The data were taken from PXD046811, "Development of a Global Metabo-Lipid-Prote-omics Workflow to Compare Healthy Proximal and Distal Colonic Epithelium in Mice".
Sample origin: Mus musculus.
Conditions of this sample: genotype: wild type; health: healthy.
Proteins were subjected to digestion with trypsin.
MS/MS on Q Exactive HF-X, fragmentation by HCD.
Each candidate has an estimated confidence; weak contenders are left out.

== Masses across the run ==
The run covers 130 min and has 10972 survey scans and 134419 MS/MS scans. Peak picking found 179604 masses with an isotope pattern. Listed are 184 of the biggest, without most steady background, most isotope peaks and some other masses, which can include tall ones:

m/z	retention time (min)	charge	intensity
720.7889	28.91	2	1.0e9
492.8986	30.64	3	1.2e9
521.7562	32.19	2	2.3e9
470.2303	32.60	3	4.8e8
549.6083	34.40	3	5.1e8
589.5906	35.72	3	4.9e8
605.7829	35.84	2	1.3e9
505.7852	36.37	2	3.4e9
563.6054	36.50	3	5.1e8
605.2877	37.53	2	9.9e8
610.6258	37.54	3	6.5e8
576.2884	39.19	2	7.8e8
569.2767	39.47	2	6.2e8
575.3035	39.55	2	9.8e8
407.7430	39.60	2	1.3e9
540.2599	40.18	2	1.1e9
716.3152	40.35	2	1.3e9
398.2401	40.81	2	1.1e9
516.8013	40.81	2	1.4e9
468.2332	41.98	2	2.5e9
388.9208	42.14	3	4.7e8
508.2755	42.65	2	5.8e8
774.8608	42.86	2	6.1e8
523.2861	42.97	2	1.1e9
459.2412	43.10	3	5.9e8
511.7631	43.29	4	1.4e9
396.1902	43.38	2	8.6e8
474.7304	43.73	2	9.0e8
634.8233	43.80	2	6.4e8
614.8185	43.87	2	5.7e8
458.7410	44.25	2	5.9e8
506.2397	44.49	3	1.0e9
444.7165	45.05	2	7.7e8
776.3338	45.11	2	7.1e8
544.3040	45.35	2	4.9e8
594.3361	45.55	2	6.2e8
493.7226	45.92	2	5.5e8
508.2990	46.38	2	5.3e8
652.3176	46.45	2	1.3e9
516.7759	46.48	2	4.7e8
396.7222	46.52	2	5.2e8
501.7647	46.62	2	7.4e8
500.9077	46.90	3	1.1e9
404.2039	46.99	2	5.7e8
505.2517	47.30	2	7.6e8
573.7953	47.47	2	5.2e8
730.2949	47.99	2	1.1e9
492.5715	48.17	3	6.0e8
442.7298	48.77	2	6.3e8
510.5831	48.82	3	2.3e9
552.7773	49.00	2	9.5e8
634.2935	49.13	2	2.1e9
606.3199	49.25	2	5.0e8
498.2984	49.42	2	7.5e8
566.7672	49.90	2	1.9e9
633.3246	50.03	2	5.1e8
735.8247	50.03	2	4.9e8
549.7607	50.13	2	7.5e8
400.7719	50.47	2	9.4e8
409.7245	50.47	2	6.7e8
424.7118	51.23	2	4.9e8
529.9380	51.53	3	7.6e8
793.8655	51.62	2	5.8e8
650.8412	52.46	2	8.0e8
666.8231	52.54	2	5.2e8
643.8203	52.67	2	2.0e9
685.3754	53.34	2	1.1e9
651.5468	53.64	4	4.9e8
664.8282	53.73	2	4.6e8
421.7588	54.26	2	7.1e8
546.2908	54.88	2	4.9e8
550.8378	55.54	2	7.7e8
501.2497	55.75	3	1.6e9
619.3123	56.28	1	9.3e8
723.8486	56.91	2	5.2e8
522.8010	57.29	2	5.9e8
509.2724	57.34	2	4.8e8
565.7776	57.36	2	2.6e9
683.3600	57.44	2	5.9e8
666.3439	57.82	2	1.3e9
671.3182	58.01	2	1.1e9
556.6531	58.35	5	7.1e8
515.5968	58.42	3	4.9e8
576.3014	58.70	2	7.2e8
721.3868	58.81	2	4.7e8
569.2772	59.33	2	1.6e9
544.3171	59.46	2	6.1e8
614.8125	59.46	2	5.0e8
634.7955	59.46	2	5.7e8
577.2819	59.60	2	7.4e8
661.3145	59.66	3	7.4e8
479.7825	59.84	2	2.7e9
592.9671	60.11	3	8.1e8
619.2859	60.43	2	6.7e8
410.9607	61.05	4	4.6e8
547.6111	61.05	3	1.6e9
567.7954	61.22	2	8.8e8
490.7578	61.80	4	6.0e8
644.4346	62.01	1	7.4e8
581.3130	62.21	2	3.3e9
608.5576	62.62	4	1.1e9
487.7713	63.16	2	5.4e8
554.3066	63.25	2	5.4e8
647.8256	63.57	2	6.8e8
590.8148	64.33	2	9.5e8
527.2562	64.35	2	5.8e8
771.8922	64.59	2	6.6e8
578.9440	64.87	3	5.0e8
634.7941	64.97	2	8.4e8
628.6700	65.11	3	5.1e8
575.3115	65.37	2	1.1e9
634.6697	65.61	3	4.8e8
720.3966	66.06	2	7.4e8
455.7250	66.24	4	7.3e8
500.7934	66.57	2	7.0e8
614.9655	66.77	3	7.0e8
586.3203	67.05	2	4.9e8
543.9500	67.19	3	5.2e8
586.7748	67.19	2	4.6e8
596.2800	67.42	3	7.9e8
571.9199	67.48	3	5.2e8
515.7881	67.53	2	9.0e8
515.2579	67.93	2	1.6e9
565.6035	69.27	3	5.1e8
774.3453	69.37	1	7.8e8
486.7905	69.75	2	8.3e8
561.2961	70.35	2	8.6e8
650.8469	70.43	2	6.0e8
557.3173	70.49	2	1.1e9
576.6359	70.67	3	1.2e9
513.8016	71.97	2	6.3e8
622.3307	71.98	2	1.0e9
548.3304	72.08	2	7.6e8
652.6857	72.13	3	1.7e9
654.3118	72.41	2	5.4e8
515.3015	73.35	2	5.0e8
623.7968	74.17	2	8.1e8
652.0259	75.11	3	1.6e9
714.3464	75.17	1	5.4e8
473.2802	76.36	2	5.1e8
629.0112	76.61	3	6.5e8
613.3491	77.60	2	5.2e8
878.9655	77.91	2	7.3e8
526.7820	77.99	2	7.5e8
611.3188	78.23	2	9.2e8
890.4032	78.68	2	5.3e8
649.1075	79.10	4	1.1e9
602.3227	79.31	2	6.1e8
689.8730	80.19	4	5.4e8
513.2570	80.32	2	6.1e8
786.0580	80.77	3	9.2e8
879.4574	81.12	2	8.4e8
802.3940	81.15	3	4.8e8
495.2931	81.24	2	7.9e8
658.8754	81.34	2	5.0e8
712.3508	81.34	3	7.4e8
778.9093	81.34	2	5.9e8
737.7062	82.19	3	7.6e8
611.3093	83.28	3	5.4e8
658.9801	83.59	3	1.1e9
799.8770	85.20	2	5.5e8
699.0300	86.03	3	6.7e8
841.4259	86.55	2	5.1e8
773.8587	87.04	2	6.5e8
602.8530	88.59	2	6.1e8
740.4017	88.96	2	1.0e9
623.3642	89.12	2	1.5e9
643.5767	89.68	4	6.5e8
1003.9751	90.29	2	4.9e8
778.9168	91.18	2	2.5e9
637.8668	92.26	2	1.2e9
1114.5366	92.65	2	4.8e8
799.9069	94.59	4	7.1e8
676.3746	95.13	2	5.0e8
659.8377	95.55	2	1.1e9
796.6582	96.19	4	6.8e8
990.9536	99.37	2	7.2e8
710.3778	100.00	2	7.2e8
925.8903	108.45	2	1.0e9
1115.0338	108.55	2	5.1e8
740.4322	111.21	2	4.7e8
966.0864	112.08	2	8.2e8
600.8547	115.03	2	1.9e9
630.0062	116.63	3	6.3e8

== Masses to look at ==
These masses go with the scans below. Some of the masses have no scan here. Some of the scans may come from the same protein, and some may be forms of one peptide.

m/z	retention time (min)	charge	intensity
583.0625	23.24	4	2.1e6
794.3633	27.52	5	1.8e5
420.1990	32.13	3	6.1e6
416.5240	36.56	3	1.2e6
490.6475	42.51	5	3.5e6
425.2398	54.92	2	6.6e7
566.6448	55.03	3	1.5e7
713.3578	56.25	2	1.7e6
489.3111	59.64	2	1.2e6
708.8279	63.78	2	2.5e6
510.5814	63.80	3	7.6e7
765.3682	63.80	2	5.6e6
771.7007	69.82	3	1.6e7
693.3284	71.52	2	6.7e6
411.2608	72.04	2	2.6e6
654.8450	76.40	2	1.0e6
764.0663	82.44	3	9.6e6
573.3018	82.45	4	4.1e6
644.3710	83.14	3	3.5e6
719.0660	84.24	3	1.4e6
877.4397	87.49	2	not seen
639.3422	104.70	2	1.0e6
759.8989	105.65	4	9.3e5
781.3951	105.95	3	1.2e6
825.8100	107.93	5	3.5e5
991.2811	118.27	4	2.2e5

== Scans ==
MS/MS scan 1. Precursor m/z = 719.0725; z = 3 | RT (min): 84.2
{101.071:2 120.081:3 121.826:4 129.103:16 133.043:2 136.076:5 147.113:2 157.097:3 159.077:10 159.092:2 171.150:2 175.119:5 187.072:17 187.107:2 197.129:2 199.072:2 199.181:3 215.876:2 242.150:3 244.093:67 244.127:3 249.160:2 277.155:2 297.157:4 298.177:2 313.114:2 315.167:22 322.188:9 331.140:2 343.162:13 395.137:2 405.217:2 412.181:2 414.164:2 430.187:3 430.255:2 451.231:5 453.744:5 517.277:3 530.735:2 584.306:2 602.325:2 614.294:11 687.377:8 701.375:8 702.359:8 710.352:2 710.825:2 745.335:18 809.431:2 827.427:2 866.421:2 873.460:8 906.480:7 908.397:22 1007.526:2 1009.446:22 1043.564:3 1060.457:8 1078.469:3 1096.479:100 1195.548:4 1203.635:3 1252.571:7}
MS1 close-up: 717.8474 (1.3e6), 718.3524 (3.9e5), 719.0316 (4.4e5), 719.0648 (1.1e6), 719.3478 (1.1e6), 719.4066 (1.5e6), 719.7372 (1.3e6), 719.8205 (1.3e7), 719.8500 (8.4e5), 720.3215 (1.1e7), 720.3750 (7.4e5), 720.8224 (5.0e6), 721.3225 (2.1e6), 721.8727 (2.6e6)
Peak assignments: y8+ at 906.480, y1+ at 175.119, y8++ at 453.744, b2+ at 242.150, y11+ at 1203.635, y11++ at 602.325, y9+ at 1007.526, imm Q at 101.071, y7+ at 809.431, y7++ at 405.217
Proposed sequence: IQQALTSPLPVTPPLEGTHR (prob. 90%)
Further peaks fit a co-eluting peptide: DAGVSTYMYEFR, 2+, precursor 719.82. Ions: b2+ at 187.072, b3+ at 244.093, y2+ at 322.188, b4+ at 343.162, y3+ at 451.231, y4+ at 614.294, y5+ at 745.335, y6+ at 908.397, y7+ at 1009.446, y8+ at 1096.479, y9+ at 1195.548, y10+ at 1252.571

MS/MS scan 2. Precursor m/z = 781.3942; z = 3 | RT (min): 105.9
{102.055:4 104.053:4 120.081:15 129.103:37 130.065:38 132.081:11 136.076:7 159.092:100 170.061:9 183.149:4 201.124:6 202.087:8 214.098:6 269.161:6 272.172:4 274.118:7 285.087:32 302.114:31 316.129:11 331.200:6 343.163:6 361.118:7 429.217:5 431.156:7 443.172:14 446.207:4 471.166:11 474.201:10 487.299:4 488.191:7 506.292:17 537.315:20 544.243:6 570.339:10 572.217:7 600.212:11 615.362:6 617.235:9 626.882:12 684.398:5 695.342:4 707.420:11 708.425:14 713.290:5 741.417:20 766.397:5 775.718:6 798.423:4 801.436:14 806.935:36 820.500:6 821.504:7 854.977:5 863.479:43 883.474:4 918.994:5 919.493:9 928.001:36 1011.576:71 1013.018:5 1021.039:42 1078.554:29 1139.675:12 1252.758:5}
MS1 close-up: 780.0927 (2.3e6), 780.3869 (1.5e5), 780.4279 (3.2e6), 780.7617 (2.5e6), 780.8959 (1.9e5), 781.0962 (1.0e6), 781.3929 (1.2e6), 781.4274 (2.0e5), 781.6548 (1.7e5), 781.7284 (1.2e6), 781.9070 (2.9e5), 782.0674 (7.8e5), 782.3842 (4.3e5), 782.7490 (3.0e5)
Peak assignments: imm W at 159.092, y8+ at 1011.576, y14++ at 863.479, y16++ at 1021.039, y1-H2O+ at 129.103, y13++ at 806.935, y15++ at 928.001, b2+ at 302.114, y17++ at 1078.554, y12++ at 741.417, y8++ at 506.292, y6+ at 801.436, y9+ at 1139.675, y10++ at 626.882, internal WE at 316.129, y9++ at 570.339, internal LMND at 474.201, y15-NH3++ at 919.493, b4+ at 617.235, internal DWE at 431.156, b3+ at 488.191, internal MND at 361.118, a2+ at 274.118, y5+ at 615.362, internal NDI at 343.163, y3+ at 331.200, internal DWEL at 544.243, precursor-NH3+++ at 775.718, y10+ at 1252.758, y15-H2O++ at 918.994, y11++ at 684.398, internal WEL at 429.217, y4+ at 487.299, imm E at 102.055, imm M at 104.053, y13-NH3++ at 798.423
Proposed sequence: WDWELMNDIKPIWQRPSK (prob. 99%)

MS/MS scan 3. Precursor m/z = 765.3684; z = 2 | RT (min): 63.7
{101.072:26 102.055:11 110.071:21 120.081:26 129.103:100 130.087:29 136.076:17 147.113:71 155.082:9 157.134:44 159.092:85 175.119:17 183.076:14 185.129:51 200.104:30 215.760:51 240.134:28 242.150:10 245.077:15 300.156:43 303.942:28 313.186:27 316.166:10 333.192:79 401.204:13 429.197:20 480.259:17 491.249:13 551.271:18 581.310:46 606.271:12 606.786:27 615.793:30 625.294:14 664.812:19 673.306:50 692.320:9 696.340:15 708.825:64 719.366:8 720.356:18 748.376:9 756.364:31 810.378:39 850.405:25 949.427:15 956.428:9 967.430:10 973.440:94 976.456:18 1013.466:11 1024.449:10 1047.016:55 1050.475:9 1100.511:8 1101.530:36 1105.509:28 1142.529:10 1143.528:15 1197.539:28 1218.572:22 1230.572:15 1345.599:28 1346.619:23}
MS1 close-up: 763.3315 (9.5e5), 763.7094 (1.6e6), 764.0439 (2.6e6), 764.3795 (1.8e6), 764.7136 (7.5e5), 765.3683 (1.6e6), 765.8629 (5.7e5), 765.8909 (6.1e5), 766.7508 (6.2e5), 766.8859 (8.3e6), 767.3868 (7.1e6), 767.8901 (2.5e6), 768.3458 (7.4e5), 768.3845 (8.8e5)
Peak assignments: y1-H2O+ at 129.103, y7+ at 973.440, imm W at 159.092, y2+ at 333.192, y1+ at 147.113, y11++ at 708.825, b2+ at 185.129, y10++ at 673.306, y4+ at 581.310, a2+ at 157.134, b3+ at 300.156, y6+ at 810.378, y8+ at 1101.530, precursor-H2O++ at 756.364, y9++ at 615.793, y1-NH3+ at 130.087, y10+ at 1345.599, b10+ at 1197.539, y9-H2O++ at 606.786, imm F at 120.081, b4+ at 429.197, b6+ at 720.356, y8++ at 551.271, y3+ at 480.259, imm Y at 136.076, y5+ at 696.340, internal DE at 245.077, y9+ at 1230.572, b8+ at 949.427, a4+ at 401.204, imm E at 102.055, y2-NH3+ at 316.166, b11++ at 692.320, b9+ at 1050.475
Proposed sequence: IADEKYNDTFWK (prob. 99%)
Further peaks fit a co-eluting peptide: IAQLEEQLDNETK, 2+, precursor 765.89. Ions: b3+ at 313.186, y4+ at 491.249, y5+ at 606.271, y8+ at 976.456

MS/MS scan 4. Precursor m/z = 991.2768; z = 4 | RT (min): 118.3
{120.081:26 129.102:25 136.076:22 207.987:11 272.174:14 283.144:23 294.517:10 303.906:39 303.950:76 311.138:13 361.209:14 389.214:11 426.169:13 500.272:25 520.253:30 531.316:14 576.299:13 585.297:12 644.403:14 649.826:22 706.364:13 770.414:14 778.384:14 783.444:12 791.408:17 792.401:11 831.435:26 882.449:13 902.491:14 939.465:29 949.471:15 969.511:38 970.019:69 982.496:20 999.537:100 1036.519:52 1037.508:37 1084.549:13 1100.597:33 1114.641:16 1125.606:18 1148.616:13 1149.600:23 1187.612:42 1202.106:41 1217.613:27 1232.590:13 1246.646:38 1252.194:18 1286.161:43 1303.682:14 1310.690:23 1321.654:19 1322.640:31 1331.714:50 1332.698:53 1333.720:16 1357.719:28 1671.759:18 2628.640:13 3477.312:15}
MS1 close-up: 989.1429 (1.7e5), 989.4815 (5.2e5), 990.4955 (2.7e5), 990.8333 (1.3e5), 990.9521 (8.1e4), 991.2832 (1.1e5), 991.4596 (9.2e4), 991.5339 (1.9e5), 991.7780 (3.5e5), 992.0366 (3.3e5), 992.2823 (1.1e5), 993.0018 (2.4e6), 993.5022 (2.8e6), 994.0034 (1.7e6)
Peak assignments: -
Proposed sequence: none found

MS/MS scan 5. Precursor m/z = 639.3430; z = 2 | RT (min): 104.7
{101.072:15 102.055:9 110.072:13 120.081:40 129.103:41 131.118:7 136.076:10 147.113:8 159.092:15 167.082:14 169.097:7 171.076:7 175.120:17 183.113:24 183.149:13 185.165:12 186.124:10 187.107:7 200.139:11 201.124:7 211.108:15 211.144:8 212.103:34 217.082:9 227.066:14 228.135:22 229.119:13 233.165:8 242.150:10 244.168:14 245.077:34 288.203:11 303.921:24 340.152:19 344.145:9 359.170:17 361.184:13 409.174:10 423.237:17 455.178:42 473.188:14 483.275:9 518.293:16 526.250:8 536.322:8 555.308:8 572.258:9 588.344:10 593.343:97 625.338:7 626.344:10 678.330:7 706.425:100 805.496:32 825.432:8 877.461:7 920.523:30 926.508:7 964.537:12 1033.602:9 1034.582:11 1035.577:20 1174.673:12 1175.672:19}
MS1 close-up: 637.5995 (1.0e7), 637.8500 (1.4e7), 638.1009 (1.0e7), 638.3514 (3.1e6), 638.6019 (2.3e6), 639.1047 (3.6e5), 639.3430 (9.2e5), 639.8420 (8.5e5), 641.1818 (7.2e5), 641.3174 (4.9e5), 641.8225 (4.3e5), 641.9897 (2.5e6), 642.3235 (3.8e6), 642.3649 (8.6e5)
Peak assignments: y6+ at 706.425, y5+ at 593.343, b4-H2O+ at 455.178, imm F at 120.081, b2+ at 245.077, y7+ at 805.496, y8+ at 920.523, b3-H2O+ at 340.152, y1+ at 175.120, y3+ at 423.237, b2-H2O+ at 227.066, b4+ at 473.188, internal DL at 229.119, a1+ at 102.055, internal DLD at 344.145, b5+ at 572.258, y9+ at 1033.602, a2+ at 217.082, y4+ at 536.322, internal DL-CO at 201.124
Proposed sequence: EDLDVLGLTFR (prob. 99%)

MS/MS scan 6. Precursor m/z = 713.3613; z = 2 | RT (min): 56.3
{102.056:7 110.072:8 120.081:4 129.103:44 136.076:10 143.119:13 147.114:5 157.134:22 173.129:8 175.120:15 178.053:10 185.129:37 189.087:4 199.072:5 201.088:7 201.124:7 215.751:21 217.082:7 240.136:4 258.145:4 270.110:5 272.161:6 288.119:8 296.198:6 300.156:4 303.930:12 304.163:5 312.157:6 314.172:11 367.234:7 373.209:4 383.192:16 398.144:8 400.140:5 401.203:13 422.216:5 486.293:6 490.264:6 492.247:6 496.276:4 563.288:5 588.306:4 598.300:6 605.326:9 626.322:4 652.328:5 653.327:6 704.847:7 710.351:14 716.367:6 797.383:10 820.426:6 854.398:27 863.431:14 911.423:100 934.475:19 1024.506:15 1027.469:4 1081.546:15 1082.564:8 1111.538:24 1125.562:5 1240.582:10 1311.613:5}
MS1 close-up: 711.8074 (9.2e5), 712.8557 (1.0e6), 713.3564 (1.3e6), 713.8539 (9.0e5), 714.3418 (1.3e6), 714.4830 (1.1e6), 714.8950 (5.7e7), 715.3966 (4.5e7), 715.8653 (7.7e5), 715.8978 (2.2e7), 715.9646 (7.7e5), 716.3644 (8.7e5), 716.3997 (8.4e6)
Peak assignments: y8+ at 934.475, y1+ at 175.120, y9+ at 1081.546, b6+ at 710.351, y7+ at 863.431, y10++ at 605.326, precursor-NH3++ at 704.847, b2+ at 217.082, imm E at 102.056, b4+ at 492.247, y6+ at 716.367, b2-H2O+ at 199.072, b5+ at 563.288, imm F at 120.081, a2+ at 189.087, y5+ at 588.306
Proposed sequence: SEKFAFQAEVNR (prob. 98%)
Further peaks fit a co-eluting peptide: IAESLGGSGYSVER, 2+, precursor 712.85. Ions: b2+ at 185.129, y2+ at 304.163, b3+ at 314.172, b4+ at 401.203, y4+ at 490.264, y5+ at 653.327, y7+ at 797.383, y8+ at 854.398, y9+ at 911.423, y10+ at 1024.506, y11+ at 1111.538, y12+ at 1240.582, y13+ at 1311.613

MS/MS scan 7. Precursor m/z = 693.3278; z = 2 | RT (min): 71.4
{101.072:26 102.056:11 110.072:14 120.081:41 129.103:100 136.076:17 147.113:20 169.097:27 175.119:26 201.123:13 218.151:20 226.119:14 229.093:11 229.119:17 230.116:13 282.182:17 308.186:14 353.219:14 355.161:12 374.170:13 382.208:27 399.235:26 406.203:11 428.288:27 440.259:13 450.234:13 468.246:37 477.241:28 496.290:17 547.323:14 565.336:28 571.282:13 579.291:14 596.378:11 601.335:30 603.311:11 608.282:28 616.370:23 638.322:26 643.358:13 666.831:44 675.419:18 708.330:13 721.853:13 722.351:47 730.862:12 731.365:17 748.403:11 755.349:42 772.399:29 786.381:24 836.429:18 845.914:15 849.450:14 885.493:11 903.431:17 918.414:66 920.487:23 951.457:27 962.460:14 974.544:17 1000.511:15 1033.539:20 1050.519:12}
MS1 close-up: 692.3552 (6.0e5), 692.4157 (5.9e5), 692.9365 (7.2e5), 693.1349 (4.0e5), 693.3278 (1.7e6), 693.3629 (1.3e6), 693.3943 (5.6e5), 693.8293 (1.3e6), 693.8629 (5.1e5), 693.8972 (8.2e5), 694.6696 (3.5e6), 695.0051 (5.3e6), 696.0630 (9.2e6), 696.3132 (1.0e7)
Peak assignments: y8+ at 918.414, y7+ at 755.349, imm F at 120.081, b4+ at 468.246, y6+ at 608.282, y5+ at 477.241, y1+ at 175.119, imm Q at 101.072, imm Y at 136.076, b4-H2O+ at 450.234, b3+ at 355.161, y4+ at 406.203
Proposed sequence: [Gln->pyro-Glu]-QDKIYFMAGSSR (prob. 99%)

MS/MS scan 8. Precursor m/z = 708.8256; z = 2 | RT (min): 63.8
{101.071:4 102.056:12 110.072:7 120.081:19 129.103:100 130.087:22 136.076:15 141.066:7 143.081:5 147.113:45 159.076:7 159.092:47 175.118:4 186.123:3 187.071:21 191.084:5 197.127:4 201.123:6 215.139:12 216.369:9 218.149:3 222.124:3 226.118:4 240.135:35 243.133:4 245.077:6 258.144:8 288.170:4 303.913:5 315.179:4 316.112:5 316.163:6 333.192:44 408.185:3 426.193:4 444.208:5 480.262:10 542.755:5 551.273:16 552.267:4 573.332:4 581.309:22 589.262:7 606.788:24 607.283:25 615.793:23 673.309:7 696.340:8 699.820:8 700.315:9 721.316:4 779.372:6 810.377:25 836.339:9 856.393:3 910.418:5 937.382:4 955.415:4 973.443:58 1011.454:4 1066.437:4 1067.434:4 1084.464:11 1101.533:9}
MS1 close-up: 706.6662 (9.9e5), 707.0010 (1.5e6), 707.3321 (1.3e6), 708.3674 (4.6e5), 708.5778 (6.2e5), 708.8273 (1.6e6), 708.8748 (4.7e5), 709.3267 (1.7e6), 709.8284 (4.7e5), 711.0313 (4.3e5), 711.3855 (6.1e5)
Relative to scan 3, this peptide measures about 113.09 Da lighter. The two peak together, so the shorter may have broken off the longer in the ion source. The peaks in common include scan 3's y4+, y5+, y6+, y7+, y8+, y8++, y9++ and y10++. Moved by the same mass: that scan's b3+ to 187.071 (b2+ here), b4+ to 316.112 (b3+ here), b8+ to 836.339 (b7+ here), b9+ to 937.382 (b8+ here), b10+ to 1084.464 (b9+ here).
Peak assignments: y1-H2O+ at 129.103, y7+ at 973.443, imm W at 159.092, y1+ at 147.113, y2+ at 333.192, internal EK-H2O at 240.135, y6+ at 810.377, y9-H2O++ at 606.788, y9++ at 615.793, y4+ at 581.309, y1-NH3+ at 130.087, b2+ at 187.071, imm F at 120.081, y8++ at 551.273, imm Y at 136.076, imm E at 102.056, b9+ at 1084.464, y3+ at 480.262, y8+ at 1101.533, precursor-NH3++ at 700.315, b7+ at 836.339, internal EK at 258.144, precursor-H2O++ at 699.820, y5+ at 696.340, y10++ at 673.309, b5-H2O+ at 589.262, a2+ at 159.076, internal DE at 245.077, y2-NH3+ at 316.163, b3+ at 316.112, b4+ at 444.208, y8-NH3++ at 542.755, b9-NH3+ at 1067.434, b6+ at 721.316, b9-H2O+ at 1066.437, b4-H2O+ at 426.193, b8+ at 937.382, y2-H2O+ at 315.179
Proposed sequence: ADEKYNDTFWK (prob. 99%)

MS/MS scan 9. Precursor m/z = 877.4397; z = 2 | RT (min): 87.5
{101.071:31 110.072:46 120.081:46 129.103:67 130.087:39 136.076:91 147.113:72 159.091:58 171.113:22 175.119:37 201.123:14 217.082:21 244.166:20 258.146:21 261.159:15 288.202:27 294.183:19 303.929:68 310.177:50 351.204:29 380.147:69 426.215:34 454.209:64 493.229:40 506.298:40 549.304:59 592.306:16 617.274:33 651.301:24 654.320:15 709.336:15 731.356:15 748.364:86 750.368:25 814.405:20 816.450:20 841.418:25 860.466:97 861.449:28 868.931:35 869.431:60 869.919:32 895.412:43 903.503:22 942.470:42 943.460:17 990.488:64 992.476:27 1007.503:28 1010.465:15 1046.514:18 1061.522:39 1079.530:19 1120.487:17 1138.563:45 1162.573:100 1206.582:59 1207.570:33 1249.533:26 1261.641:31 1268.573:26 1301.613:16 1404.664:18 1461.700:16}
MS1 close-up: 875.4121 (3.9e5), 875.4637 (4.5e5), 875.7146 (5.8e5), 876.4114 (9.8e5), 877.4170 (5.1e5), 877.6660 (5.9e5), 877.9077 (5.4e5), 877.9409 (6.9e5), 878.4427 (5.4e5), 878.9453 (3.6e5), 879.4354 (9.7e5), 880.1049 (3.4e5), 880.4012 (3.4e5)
Peak assignments: y10+ at 1162.573, imm Y at 136.076, y6+ at 748.364, b3+ at 380.147, y8+ at 990.488, precursor-NH3++ isotope at 869.431, b4+ at 493.229, y9+ at 1061.522, y1+ at 175.119, precursor-NH3++ at 868.931, y11+ at 1261.641, y5+ at 651.301, b2+ at 217.082, b12-H2O+ at 1301.613, b5+ at 592.306
Proposed sequence: SEYLVTALEPESPYR (prob. 98%)

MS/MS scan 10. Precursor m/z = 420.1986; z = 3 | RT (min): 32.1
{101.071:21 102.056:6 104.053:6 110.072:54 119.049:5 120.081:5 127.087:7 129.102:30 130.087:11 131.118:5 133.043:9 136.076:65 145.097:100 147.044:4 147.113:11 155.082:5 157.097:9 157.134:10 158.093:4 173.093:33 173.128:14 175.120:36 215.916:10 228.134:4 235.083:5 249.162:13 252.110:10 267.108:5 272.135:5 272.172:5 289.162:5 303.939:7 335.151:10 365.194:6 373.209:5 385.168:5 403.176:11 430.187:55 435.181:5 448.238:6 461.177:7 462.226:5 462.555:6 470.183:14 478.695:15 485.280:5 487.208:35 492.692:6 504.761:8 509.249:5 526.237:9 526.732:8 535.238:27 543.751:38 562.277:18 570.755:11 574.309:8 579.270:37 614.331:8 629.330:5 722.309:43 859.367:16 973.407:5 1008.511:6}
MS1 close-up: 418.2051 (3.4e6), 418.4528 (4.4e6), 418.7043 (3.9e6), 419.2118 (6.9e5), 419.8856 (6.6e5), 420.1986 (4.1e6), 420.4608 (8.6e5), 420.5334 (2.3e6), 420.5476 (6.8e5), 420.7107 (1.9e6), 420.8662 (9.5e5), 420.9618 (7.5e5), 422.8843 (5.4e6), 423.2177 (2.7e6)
Peak assignments: a2+ at 145.097, y6++ at 430.187, imm H at 110.072, y5+ at 722.309, y8++ at 543.751, y9++ at 579.270, y1+ at 175.120, y7++ at 487.208, b2+ at 173.093, y8-NH3++ at 535.238, y4+ at 562.277, y6+ at 859.367, y7-NH3++ at 478.695, y9-NH3++ at 570.755, y2+ at 335.151, internal NH at 252.110, imm C(cam) at 133.043, internal LNH at 365.194, y3+ at 448.238, b2-H2O+ at 155.082, y7+ at 973.407, y1-NH3+ at 158.093, internal LN at 228.134
Proposed sequence: TALNHC[Carbamidomethyl]NLC[Carbamidomethyl]R (prob. 99%)

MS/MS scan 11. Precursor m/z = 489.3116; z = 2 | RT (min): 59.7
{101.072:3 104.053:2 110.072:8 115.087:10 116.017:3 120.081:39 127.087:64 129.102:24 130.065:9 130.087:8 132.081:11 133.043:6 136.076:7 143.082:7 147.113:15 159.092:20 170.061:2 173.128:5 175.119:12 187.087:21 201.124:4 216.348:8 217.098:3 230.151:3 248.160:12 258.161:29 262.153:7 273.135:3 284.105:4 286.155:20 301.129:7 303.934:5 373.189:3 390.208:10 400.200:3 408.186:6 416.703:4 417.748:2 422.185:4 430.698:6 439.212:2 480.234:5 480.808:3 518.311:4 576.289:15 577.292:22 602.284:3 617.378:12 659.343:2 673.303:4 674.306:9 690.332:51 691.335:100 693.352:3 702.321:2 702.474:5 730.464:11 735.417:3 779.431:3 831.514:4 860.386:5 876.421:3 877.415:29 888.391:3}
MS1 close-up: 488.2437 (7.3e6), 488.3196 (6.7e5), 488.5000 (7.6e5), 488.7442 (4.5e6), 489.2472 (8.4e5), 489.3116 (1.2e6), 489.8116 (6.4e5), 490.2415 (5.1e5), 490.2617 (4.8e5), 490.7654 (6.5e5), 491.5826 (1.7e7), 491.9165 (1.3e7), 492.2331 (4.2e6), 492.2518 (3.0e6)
Peak assignments: imm F at 120.081, b2+ at 258.161, y1-H2O+ at 129.102, y1+ at 147.113, y2+ at 248.160, b5+ at 617.378, b6+ at 730.464, y1-NH3+ at 130.087, a6+ at 702.474, b4+ at 518.311, b7+ at 831.514, y2-H2O+ at 230.151
Proposed sequence: RTIFVLTK (prob. 99%)

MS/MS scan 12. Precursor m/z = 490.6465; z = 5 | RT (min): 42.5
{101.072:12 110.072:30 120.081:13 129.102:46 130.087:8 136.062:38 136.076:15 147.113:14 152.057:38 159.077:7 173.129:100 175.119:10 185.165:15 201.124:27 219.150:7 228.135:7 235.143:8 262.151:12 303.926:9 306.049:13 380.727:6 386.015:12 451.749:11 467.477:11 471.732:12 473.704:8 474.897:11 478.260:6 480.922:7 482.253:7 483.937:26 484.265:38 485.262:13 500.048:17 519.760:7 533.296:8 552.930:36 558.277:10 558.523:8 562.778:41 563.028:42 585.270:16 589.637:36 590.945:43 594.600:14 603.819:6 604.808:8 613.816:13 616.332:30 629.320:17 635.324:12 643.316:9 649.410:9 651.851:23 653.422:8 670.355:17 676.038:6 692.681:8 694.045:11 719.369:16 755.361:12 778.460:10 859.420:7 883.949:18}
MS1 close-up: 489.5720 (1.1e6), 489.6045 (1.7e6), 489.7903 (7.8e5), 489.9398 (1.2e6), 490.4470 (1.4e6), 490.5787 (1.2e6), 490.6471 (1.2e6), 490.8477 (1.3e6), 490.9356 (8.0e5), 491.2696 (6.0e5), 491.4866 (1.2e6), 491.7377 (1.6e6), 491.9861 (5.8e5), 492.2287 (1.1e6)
Peak assignments: a2+ at 173.129, y16+++ at 589.637, y11++ at 616.332, imm H at 110.072, b2+ at 201.124, y12++ at 651.851, y16++ at 883.949, imm F at 120.081, imm Q at 101.072, y17+++ at 635.324, y1+ at 175.119, y19+++ at 692.681
Proposed sequence: TVGDATHPTEHASAPRPSSQFVR isolated at M+1 (prob. 80%) or anything else (prob. 20%)

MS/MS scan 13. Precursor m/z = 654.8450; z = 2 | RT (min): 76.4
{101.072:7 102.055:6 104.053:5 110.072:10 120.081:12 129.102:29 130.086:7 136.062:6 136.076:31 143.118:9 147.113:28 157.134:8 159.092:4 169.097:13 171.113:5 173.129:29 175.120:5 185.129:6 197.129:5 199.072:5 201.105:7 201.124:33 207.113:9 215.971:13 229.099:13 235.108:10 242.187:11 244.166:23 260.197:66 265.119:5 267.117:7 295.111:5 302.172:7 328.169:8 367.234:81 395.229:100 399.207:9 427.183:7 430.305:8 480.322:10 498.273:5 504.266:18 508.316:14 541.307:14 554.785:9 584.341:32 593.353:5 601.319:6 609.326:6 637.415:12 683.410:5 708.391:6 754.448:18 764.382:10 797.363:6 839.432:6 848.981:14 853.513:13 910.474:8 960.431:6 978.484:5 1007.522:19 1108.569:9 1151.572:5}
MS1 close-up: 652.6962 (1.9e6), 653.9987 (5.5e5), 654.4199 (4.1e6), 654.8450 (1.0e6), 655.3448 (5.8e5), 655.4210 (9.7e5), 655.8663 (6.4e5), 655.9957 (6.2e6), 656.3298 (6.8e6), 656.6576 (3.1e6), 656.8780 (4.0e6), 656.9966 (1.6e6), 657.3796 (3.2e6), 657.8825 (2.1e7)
Peak assignments: b2+ at 201.124, imm Y at 136.076, y1-H2O+ at 129.102, a2+ at 173.129, y1+ at 147.113, y9+ at 1007.522, y9++ at 504.266, y10+ at 1108.569, internal PAMV at 399.207, y10++ at 554.785, y8+ at 910.474, y1-NH3+ at 130.086, b3+ at 302.172, y5+ at 609.326, y7+ at 839.432, y6+ at 708.391, imm E at 102.055, imm M at 104.053
Proposed sequence: TVTPAMVEGIYK (prob. 98%)
Further peaks fit a co-eluting peptide: EVPMVAVPPVGSK, 2+, precursor 655.37. Ions: y6+ at 584.341, y7+ at 683.410, y8+ at 754.448, y9+ at 853.513

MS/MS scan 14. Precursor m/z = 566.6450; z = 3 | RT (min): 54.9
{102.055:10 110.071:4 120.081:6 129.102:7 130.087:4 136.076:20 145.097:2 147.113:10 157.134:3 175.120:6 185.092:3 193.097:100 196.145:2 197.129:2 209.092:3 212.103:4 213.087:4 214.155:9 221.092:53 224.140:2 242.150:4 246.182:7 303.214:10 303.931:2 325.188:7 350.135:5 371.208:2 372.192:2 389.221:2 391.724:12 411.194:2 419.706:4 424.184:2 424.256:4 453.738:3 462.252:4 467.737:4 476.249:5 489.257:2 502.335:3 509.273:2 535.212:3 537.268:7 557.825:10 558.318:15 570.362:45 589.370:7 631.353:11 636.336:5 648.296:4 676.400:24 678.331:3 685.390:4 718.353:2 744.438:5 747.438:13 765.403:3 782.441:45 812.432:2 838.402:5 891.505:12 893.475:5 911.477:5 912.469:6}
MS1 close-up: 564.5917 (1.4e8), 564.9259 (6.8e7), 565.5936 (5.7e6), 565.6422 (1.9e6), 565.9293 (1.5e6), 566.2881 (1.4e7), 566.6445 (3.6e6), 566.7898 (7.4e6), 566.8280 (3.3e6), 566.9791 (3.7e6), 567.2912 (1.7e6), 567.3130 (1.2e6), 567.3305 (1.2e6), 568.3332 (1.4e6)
Peak assignments: y6+ at 676.400, y7+ at 747.438, imm E at 102.055, y5+ at 589.370, y1+ at 175.120, b8++ at 476.249, b7+ at 838.402, b8-NH3++ at 467.737, b7++ at 419.706, imm H at 110.071, y4+ at 502.335, b7-NH3++ at 411.194
Proposed sequence: LKHEDTNLASSTLLR (prob. 85%) or anything else (prob. 15%)
Further peaks fit a co-eluting peptide: GYEPDPNIVK, 2+, precursor 566.29. Ions: y1+ at 147.113, b2+ at 221.092, y2+ at 246.182, b3+ at 350.135, y5+ at 570.362, y6+ at 685.390, y7+ at 782.441

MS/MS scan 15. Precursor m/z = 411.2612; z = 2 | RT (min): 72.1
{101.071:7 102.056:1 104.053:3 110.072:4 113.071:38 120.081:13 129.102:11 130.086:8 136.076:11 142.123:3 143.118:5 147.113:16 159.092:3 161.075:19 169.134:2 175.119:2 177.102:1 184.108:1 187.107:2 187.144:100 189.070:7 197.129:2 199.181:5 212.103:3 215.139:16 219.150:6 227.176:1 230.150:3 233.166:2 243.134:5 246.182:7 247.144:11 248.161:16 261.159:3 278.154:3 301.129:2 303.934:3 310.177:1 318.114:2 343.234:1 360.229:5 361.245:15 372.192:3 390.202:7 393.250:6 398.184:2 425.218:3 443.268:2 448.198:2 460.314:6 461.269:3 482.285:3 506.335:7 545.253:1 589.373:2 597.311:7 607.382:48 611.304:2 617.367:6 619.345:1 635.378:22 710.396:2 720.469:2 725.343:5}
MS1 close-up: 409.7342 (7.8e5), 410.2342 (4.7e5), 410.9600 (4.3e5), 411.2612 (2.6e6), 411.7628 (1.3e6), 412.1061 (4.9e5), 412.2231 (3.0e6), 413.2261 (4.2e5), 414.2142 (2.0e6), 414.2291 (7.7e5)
Peak assignments: a2+ at 187.144, y5+ at 607.382, y1+ at 147.113, b2+ at 215.139, y2+ at 248.161, y3+ at 361.245, imm F at 120.081, y1-H2O+ at 129.102, internal FV at 247.144, y1-NH3+ at 130.086, y4+ at 460.314, internal FV-CO at 219.150, internal IFV at 360.229, y2-H2O+ at 230.150, internal IF at 261.159, y5-H2O+ at 589.373, b4-H2O+ at 443.268, y6+ at 720.469, b2-H2O+ at 197.129, internal IF-CO at 233.166, y3-H2O+ at 343.234
Proposed sequence: TIFVLTK (prob. 99%)
Further peaks fit a co-eluting peptide: GMELFVK, 2+, precursor 412.22. Ions: b2+ at 189.070, y2+ at 246.182, b3+ at 318.114, y3+ at 393.250, y4+ at 506.335, y5+ at 635.378

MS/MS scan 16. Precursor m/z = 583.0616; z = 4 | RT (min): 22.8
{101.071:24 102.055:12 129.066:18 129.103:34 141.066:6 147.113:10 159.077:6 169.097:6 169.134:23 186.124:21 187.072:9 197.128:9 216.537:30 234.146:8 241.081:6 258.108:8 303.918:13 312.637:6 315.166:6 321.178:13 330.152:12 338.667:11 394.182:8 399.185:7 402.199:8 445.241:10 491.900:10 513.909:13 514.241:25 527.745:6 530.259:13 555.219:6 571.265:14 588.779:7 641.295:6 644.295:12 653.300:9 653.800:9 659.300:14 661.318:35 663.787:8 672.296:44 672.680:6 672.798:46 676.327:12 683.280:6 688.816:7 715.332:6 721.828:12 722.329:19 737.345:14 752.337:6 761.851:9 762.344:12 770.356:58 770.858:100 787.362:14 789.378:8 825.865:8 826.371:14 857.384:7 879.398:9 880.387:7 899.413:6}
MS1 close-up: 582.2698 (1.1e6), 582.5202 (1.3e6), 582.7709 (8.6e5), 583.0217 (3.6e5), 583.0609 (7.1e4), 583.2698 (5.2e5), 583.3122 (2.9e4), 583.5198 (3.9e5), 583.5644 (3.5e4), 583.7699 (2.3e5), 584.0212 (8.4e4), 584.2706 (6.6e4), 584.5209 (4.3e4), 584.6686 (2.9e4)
Peak assignments: -
Proposed sequence: not identified

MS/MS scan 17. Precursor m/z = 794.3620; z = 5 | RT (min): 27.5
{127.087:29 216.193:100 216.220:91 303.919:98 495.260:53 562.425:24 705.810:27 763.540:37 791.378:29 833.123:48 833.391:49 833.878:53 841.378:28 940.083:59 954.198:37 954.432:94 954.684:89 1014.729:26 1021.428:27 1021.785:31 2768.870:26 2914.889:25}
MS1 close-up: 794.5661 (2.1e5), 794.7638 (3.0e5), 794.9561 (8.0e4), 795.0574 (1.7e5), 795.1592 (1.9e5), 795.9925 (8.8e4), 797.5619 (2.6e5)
Peak assignments: -
Proposed sequence: not identified

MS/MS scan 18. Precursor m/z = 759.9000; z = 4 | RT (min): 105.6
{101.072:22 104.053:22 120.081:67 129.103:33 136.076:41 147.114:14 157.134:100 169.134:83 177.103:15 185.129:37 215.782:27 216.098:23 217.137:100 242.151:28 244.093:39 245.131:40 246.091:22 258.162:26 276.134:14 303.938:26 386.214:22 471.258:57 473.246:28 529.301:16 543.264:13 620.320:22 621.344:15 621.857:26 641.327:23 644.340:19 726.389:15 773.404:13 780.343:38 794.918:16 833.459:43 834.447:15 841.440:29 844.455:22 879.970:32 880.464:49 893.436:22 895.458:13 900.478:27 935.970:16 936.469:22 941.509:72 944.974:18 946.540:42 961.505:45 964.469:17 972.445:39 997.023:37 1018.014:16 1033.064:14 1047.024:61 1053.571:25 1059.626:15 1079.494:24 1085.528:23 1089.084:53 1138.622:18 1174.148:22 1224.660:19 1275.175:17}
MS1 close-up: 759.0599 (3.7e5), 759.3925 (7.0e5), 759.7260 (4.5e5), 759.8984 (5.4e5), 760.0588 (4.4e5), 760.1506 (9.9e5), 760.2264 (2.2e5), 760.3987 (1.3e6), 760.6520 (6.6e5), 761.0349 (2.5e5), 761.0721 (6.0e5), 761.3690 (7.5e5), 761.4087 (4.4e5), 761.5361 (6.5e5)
Peak assignments: a2+ at 217.137, y8+ at 941.509, y8++ at 471.258, y19++ at 1089.084, y15++ isotope at 880.464, y16++ at 961.505, imm Y at 136.076, b2+ at 245.131, y17++ at 997.023, y15++ at 879.970, internal AVA at 242.151, y18++ at 1053.571, y16+++ at 641.327, y21++ at 1174.148, imm M at 104.053, y7+ at 844.455, imm Q at 101.072, y5+ at 644.340, y22++ at 1224.660, y20++ at 1138.622, y23++ at 1275.175, y4+ at 529.301, y13++ at 794.918, y19+++ at 726.389
Proposed sequence: LMNETTAVALAYGIYKQDLPSLDEKPR (prob. 99%)

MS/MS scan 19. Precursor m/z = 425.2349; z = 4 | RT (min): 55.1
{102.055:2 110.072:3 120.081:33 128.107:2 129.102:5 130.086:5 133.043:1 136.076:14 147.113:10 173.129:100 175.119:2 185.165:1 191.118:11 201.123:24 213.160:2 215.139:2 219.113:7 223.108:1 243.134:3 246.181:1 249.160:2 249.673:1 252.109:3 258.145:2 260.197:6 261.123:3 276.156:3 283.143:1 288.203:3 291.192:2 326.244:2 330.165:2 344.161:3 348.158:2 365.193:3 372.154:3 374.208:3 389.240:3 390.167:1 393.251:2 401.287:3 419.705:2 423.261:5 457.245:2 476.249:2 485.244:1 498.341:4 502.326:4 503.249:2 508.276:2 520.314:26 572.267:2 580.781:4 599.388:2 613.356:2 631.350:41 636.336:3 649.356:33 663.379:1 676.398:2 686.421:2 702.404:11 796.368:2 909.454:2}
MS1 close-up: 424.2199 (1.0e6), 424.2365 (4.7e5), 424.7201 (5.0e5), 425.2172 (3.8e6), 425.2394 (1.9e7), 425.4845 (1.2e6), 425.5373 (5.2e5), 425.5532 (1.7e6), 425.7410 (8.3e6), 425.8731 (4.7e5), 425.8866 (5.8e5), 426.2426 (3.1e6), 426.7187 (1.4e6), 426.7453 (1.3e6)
The same neutral mass as scan 14, in a different charge state and at about the same time. The peaks in common include scan 14's b7++, b8++, y1+ and y6+.
Peak assignments: y2+ at 288.203, y3+ at 401.287, imm H at 110.072, y1+ at 175.119, y6+ at 676.398, b7++ at 419.705, b9-NH3++ at 503.249, imm E at 102.055, b8++ at 476.249
Proposed sequence: LKHEDTNLASSTLLR (prob. 85%) or anything else (prob. 15%)
Further peaks fit a co-eluting peptide: LNHLC[Carbamidomethyl]GADFVK, 3+, precursor 425.22. Ions: y1+ at 147.113, y2+ at 246.181, b3+ at 365.193, y3+ at 393.251, y4+ at 508.276, y6+ at 636.336, y7+ at 796.368, y8+ at 909.454

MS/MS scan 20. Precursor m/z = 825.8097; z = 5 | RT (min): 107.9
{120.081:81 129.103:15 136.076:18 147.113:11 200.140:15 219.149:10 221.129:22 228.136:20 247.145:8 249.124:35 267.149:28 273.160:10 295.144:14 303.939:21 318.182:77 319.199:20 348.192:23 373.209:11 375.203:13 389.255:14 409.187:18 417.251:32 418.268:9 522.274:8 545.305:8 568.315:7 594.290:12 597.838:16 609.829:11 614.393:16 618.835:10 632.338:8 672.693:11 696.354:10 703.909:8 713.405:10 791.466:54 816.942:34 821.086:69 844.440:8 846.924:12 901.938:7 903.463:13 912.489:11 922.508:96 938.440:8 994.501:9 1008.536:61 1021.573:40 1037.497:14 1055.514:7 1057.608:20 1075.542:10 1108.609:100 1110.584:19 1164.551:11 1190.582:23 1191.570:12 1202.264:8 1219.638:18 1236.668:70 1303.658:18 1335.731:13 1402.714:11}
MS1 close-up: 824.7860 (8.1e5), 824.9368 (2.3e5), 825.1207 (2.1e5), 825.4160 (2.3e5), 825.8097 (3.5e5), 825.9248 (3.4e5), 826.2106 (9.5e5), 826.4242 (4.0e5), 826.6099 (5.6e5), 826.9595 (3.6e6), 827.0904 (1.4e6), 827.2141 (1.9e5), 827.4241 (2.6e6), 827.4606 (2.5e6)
Peak assignments: imm F at 120.081, a2+ at 267.149, imm Y at 136.076, b3+ at 409.187, y1-H2O+ at 129.103, b2+ at 295.144, y1+ at 147.113, y3+ at 373.209, y5+ at 696.354, y8+ at 994.501, b4+ at 522.274
Proposed sequence: FFNILTTNTDGKTEFISSMEGFKYPVYAVQWHPEK (prob. 60%) or anything else (prob. 40%)
Further peaks fit a co-eluting peptide: TFVIDYYFEVVQK, 2+, precursor 825.93. Ions: b2+ at 249.124, b3+ at 348.192, y7+ at 912.489, y8+ at 1075.542, y9+ at 1190.582, y10+ at 1303.658

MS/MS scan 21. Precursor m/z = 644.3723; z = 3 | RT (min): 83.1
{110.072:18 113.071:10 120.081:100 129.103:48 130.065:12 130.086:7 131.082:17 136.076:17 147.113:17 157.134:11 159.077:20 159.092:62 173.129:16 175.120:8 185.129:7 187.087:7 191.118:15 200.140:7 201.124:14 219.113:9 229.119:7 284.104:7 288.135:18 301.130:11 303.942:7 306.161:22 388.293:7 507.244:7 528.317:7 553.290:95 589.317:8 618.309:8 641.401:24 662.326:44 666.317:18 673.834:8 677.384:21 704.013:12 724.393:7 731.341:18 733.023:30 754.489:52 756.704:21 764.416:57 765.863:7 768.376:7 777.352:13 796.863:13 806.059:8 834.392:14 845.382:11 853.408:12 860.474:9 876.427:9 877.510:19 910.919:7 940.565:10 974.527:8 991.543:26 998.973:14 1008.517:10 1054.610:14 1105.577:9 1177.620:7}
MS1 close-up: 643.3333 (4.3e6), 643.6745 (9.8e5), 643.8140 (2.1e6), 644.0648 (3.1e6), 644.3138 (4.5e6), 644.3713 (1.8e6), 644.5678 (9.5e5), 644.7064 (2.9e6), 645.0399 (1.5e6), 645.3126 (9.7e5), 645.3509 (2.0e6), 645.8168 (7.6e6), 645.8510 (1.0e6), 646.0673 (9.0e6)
Peak assignments: imm W at 159.092, y7+ at 764.416, b7+ at 754.489, y1-H2O+ at 129.103, y9+ at 991.543, b6+ at 641.401, y6+ at 677.384, y8+ at 877.510, y1+ at 147.113, b9+ at 1054.610, b8+ at 940.565, y8-NH3+ at 860.474, y9-NH3+ at 974.527, y10++ at 589.317, y1-NH3+ at 130.086, y10+ at 1177.620, b5+ at 528.317, y3+ at 388.293
Proposed sequence: KQITGLLWNLSSSDKLK (prob. 99%)

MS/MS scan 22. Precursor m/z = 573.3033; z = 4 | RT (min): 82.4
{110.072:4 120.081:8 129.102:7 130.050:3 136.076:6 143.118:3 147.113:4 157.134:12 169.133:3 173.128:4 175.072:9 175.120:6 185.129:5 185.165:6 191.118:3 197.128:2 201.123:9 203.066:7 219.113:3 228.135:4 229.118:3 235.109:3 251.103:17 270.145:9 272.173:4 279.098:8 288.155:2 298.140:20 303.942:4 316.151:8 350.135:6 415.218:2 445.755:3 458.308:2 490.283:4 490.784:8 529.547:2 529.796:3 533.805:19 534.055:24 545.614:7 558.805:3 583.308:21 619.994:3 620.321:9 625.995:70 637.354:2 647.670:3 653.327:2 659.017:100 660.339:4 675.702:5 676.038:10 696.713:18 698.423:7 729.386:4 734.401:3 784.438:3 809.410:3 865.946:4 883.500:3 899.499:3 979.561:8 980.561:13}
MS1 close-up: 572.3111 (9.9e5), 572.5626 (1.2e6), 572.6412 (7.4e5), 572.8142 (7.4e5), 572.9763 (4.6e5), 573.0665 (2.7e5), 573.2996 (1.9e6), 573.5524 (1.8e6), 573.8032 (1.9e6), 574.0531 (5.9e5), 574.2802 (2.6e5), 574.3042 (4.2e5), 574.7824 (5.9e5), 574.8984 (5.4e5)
Peak assignments: y16+++ at 659.017, y15+++ at 625.995, y14+++ at 583.308, b3-H2O+ at 298.140, y17+++ at 696.713, y5-NH3+ at 620.321, internal SI at 201.123, a2+ at 175.072, b3+ at 316.151, imm F at 120.081, b2+ at 203.066, y13+++ at 545.614, y1+ at 175.120, y12-NH3++ at 729.386, y14-NH3++ at 865.946, internal SI-CO at 173.128, internal VQ at 228.135, y6+ at 734.401, internal AF at 219.113, y13-NH3++ at 809.410, y9++ at 558.805, internal AF-CO at 191.118, y7++ at 445.755, b4+ at 415.218, y5+ at 637.354, a3+ at 288.155
Proposed sequence: DSIVQLC[Carbamidomethyl]TTRPERPMAFLR (prob. 99%)

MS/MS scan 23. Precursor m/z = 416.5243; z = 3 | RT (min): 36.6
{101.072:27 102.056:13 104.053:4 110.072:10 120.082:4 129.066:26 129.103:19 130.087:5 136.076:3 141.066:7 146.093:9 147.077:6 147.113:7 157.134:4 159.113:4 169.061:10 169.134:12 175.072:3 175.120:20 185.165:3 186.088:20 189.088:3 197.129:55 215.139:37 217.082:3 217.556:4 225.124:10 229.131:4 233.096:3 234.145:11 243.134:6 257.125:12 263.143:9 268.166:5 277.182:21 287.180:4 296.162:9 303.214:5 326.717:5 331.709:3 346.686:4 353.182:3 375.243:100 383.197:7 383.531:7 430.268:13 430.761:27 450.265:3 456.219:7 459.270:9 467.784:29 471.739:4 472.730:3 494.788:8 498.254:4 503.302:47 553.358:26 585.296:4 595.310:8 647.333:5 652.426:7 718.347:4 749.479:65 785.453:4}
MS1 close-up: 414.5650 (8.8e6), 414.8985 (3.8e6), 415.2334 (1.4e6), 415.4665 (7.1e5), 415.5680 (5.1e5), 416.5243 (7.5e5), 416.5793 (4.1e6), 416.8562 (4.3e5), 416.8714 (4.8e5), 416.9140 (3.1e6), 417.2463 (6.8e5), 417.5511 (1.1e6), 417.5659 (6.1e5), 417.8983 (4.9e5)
Peak assignments: y1-H2O+ at 129.103, imm E at 102.056, y2+ at 234.145, imm H at 110.072, y1+ at 147.113, a2+ at 147.077, y1-NH3+ at 130.087, imm M at 104.053, y5+ at 585.296, b2+ at 175.072, y8++ at 472.730
Proposed sequence: SSEMEVHVDSK (prob. 90%)

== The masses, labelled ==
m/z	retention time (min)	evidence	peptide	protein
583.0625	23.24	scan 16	unknown	-
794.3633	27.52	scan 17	unknown	-
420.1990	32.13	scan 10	TALNHC[Carbamidomethyl]NLC[Carbamidomethyl]R	Opa1
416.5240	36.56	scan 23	SSEMEVHVDSK	Phactr4
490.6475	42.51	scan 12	TVGDATHPTEHASAPRPSSQFVR isolated at M+1 (uncertain)	Golga5, if the peptide is right
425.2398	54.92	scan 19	LKHEDTNLASSTLLR	Arrb1 (or a close relative)
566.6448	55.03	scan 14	LKHEDTNLASSTLLR	Arrb1 (or a close relative)
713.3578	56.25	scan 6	SEKFAFQAEVNR	Hsp90b1
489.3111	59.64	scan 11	RTIFVLTK	Opa1
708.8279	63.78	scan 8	ADEKYNDTFWK	Hsp90b1
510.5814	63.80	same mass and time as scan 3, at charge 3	IADEKYNDTFWK	Hsp90b1
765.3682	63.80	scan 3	IADEKYNDTFWK	Hsp90b1
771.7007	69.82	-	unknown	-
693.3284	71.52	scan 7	[Gln->pyro-Glu]-QDKIYFMAGSSR	Hsp90b1
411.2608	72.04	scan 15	TIFVLTK	Opa1 (or a close relative)
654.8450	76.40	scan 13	TVTPAMVEGIYK	Camsap3
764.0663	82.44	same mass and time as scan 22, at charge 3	DSIVQLC[Carbamidomethyl]TTRPERPMAFLR	Prkar1a
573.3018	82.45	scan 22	DSIVQLC[Carbamidomethyl]TTRPERPMAFLR	Prkar1a
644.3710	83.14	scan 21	KQITGLLWNLSSSDKLK	Pkp2
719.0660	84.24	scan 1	IQQALTSPLPVTPPLEGTHR	Phactr4
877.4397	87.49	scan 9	SEYLVTALEPESPYR	Flrt3
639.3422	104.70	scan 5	EDLDVLGLTFR	Arrb1
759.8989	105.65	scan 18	LMNETTAVALAYGIYKQDLPSLDEKPR	Hspa4l
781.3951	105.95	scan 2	WDWELMNDIKPIWQRPSK	Hsp90b1
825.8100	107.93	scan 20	FFNILTTNTDGKTEFISSMEGFKYPVYAVQWHPEK (uncertain)	Ggh, if the peptide is right
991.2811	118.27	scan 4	unknown	-

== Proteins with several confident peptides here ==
- Scans 1 and 23: 2 peptides of Phosphatase and actin regulator 4 (Phactr4, Q501J7). These scans cover residues 414-433 and 676-686 of its 694 residues.
- Scans 2, 3, 6, 7 and 8: 5 peptides of Endoplasmin (Hsp90b1, P08113). These scans cover residues 73-84, 331-348, 475-486 and 535-546 of its 802 residues.
- Scans 5, 14 and 19: 2 peptides of Beta-arrestin-1 (Arrb1, Q8BWG8). These scans cover residues 66-76 and 293-307 of its 418 residues. 1 of the peptides could also come from a close relative.
- Scans 10, 11 and 15: 3 peptides of Dynamin-like GTPase OPA1, mitochondrial (Opa1, P58281). These scans cover residues 461-468 and 848-857 of its 960 residues. 1 of the peptides could also come from a close relative.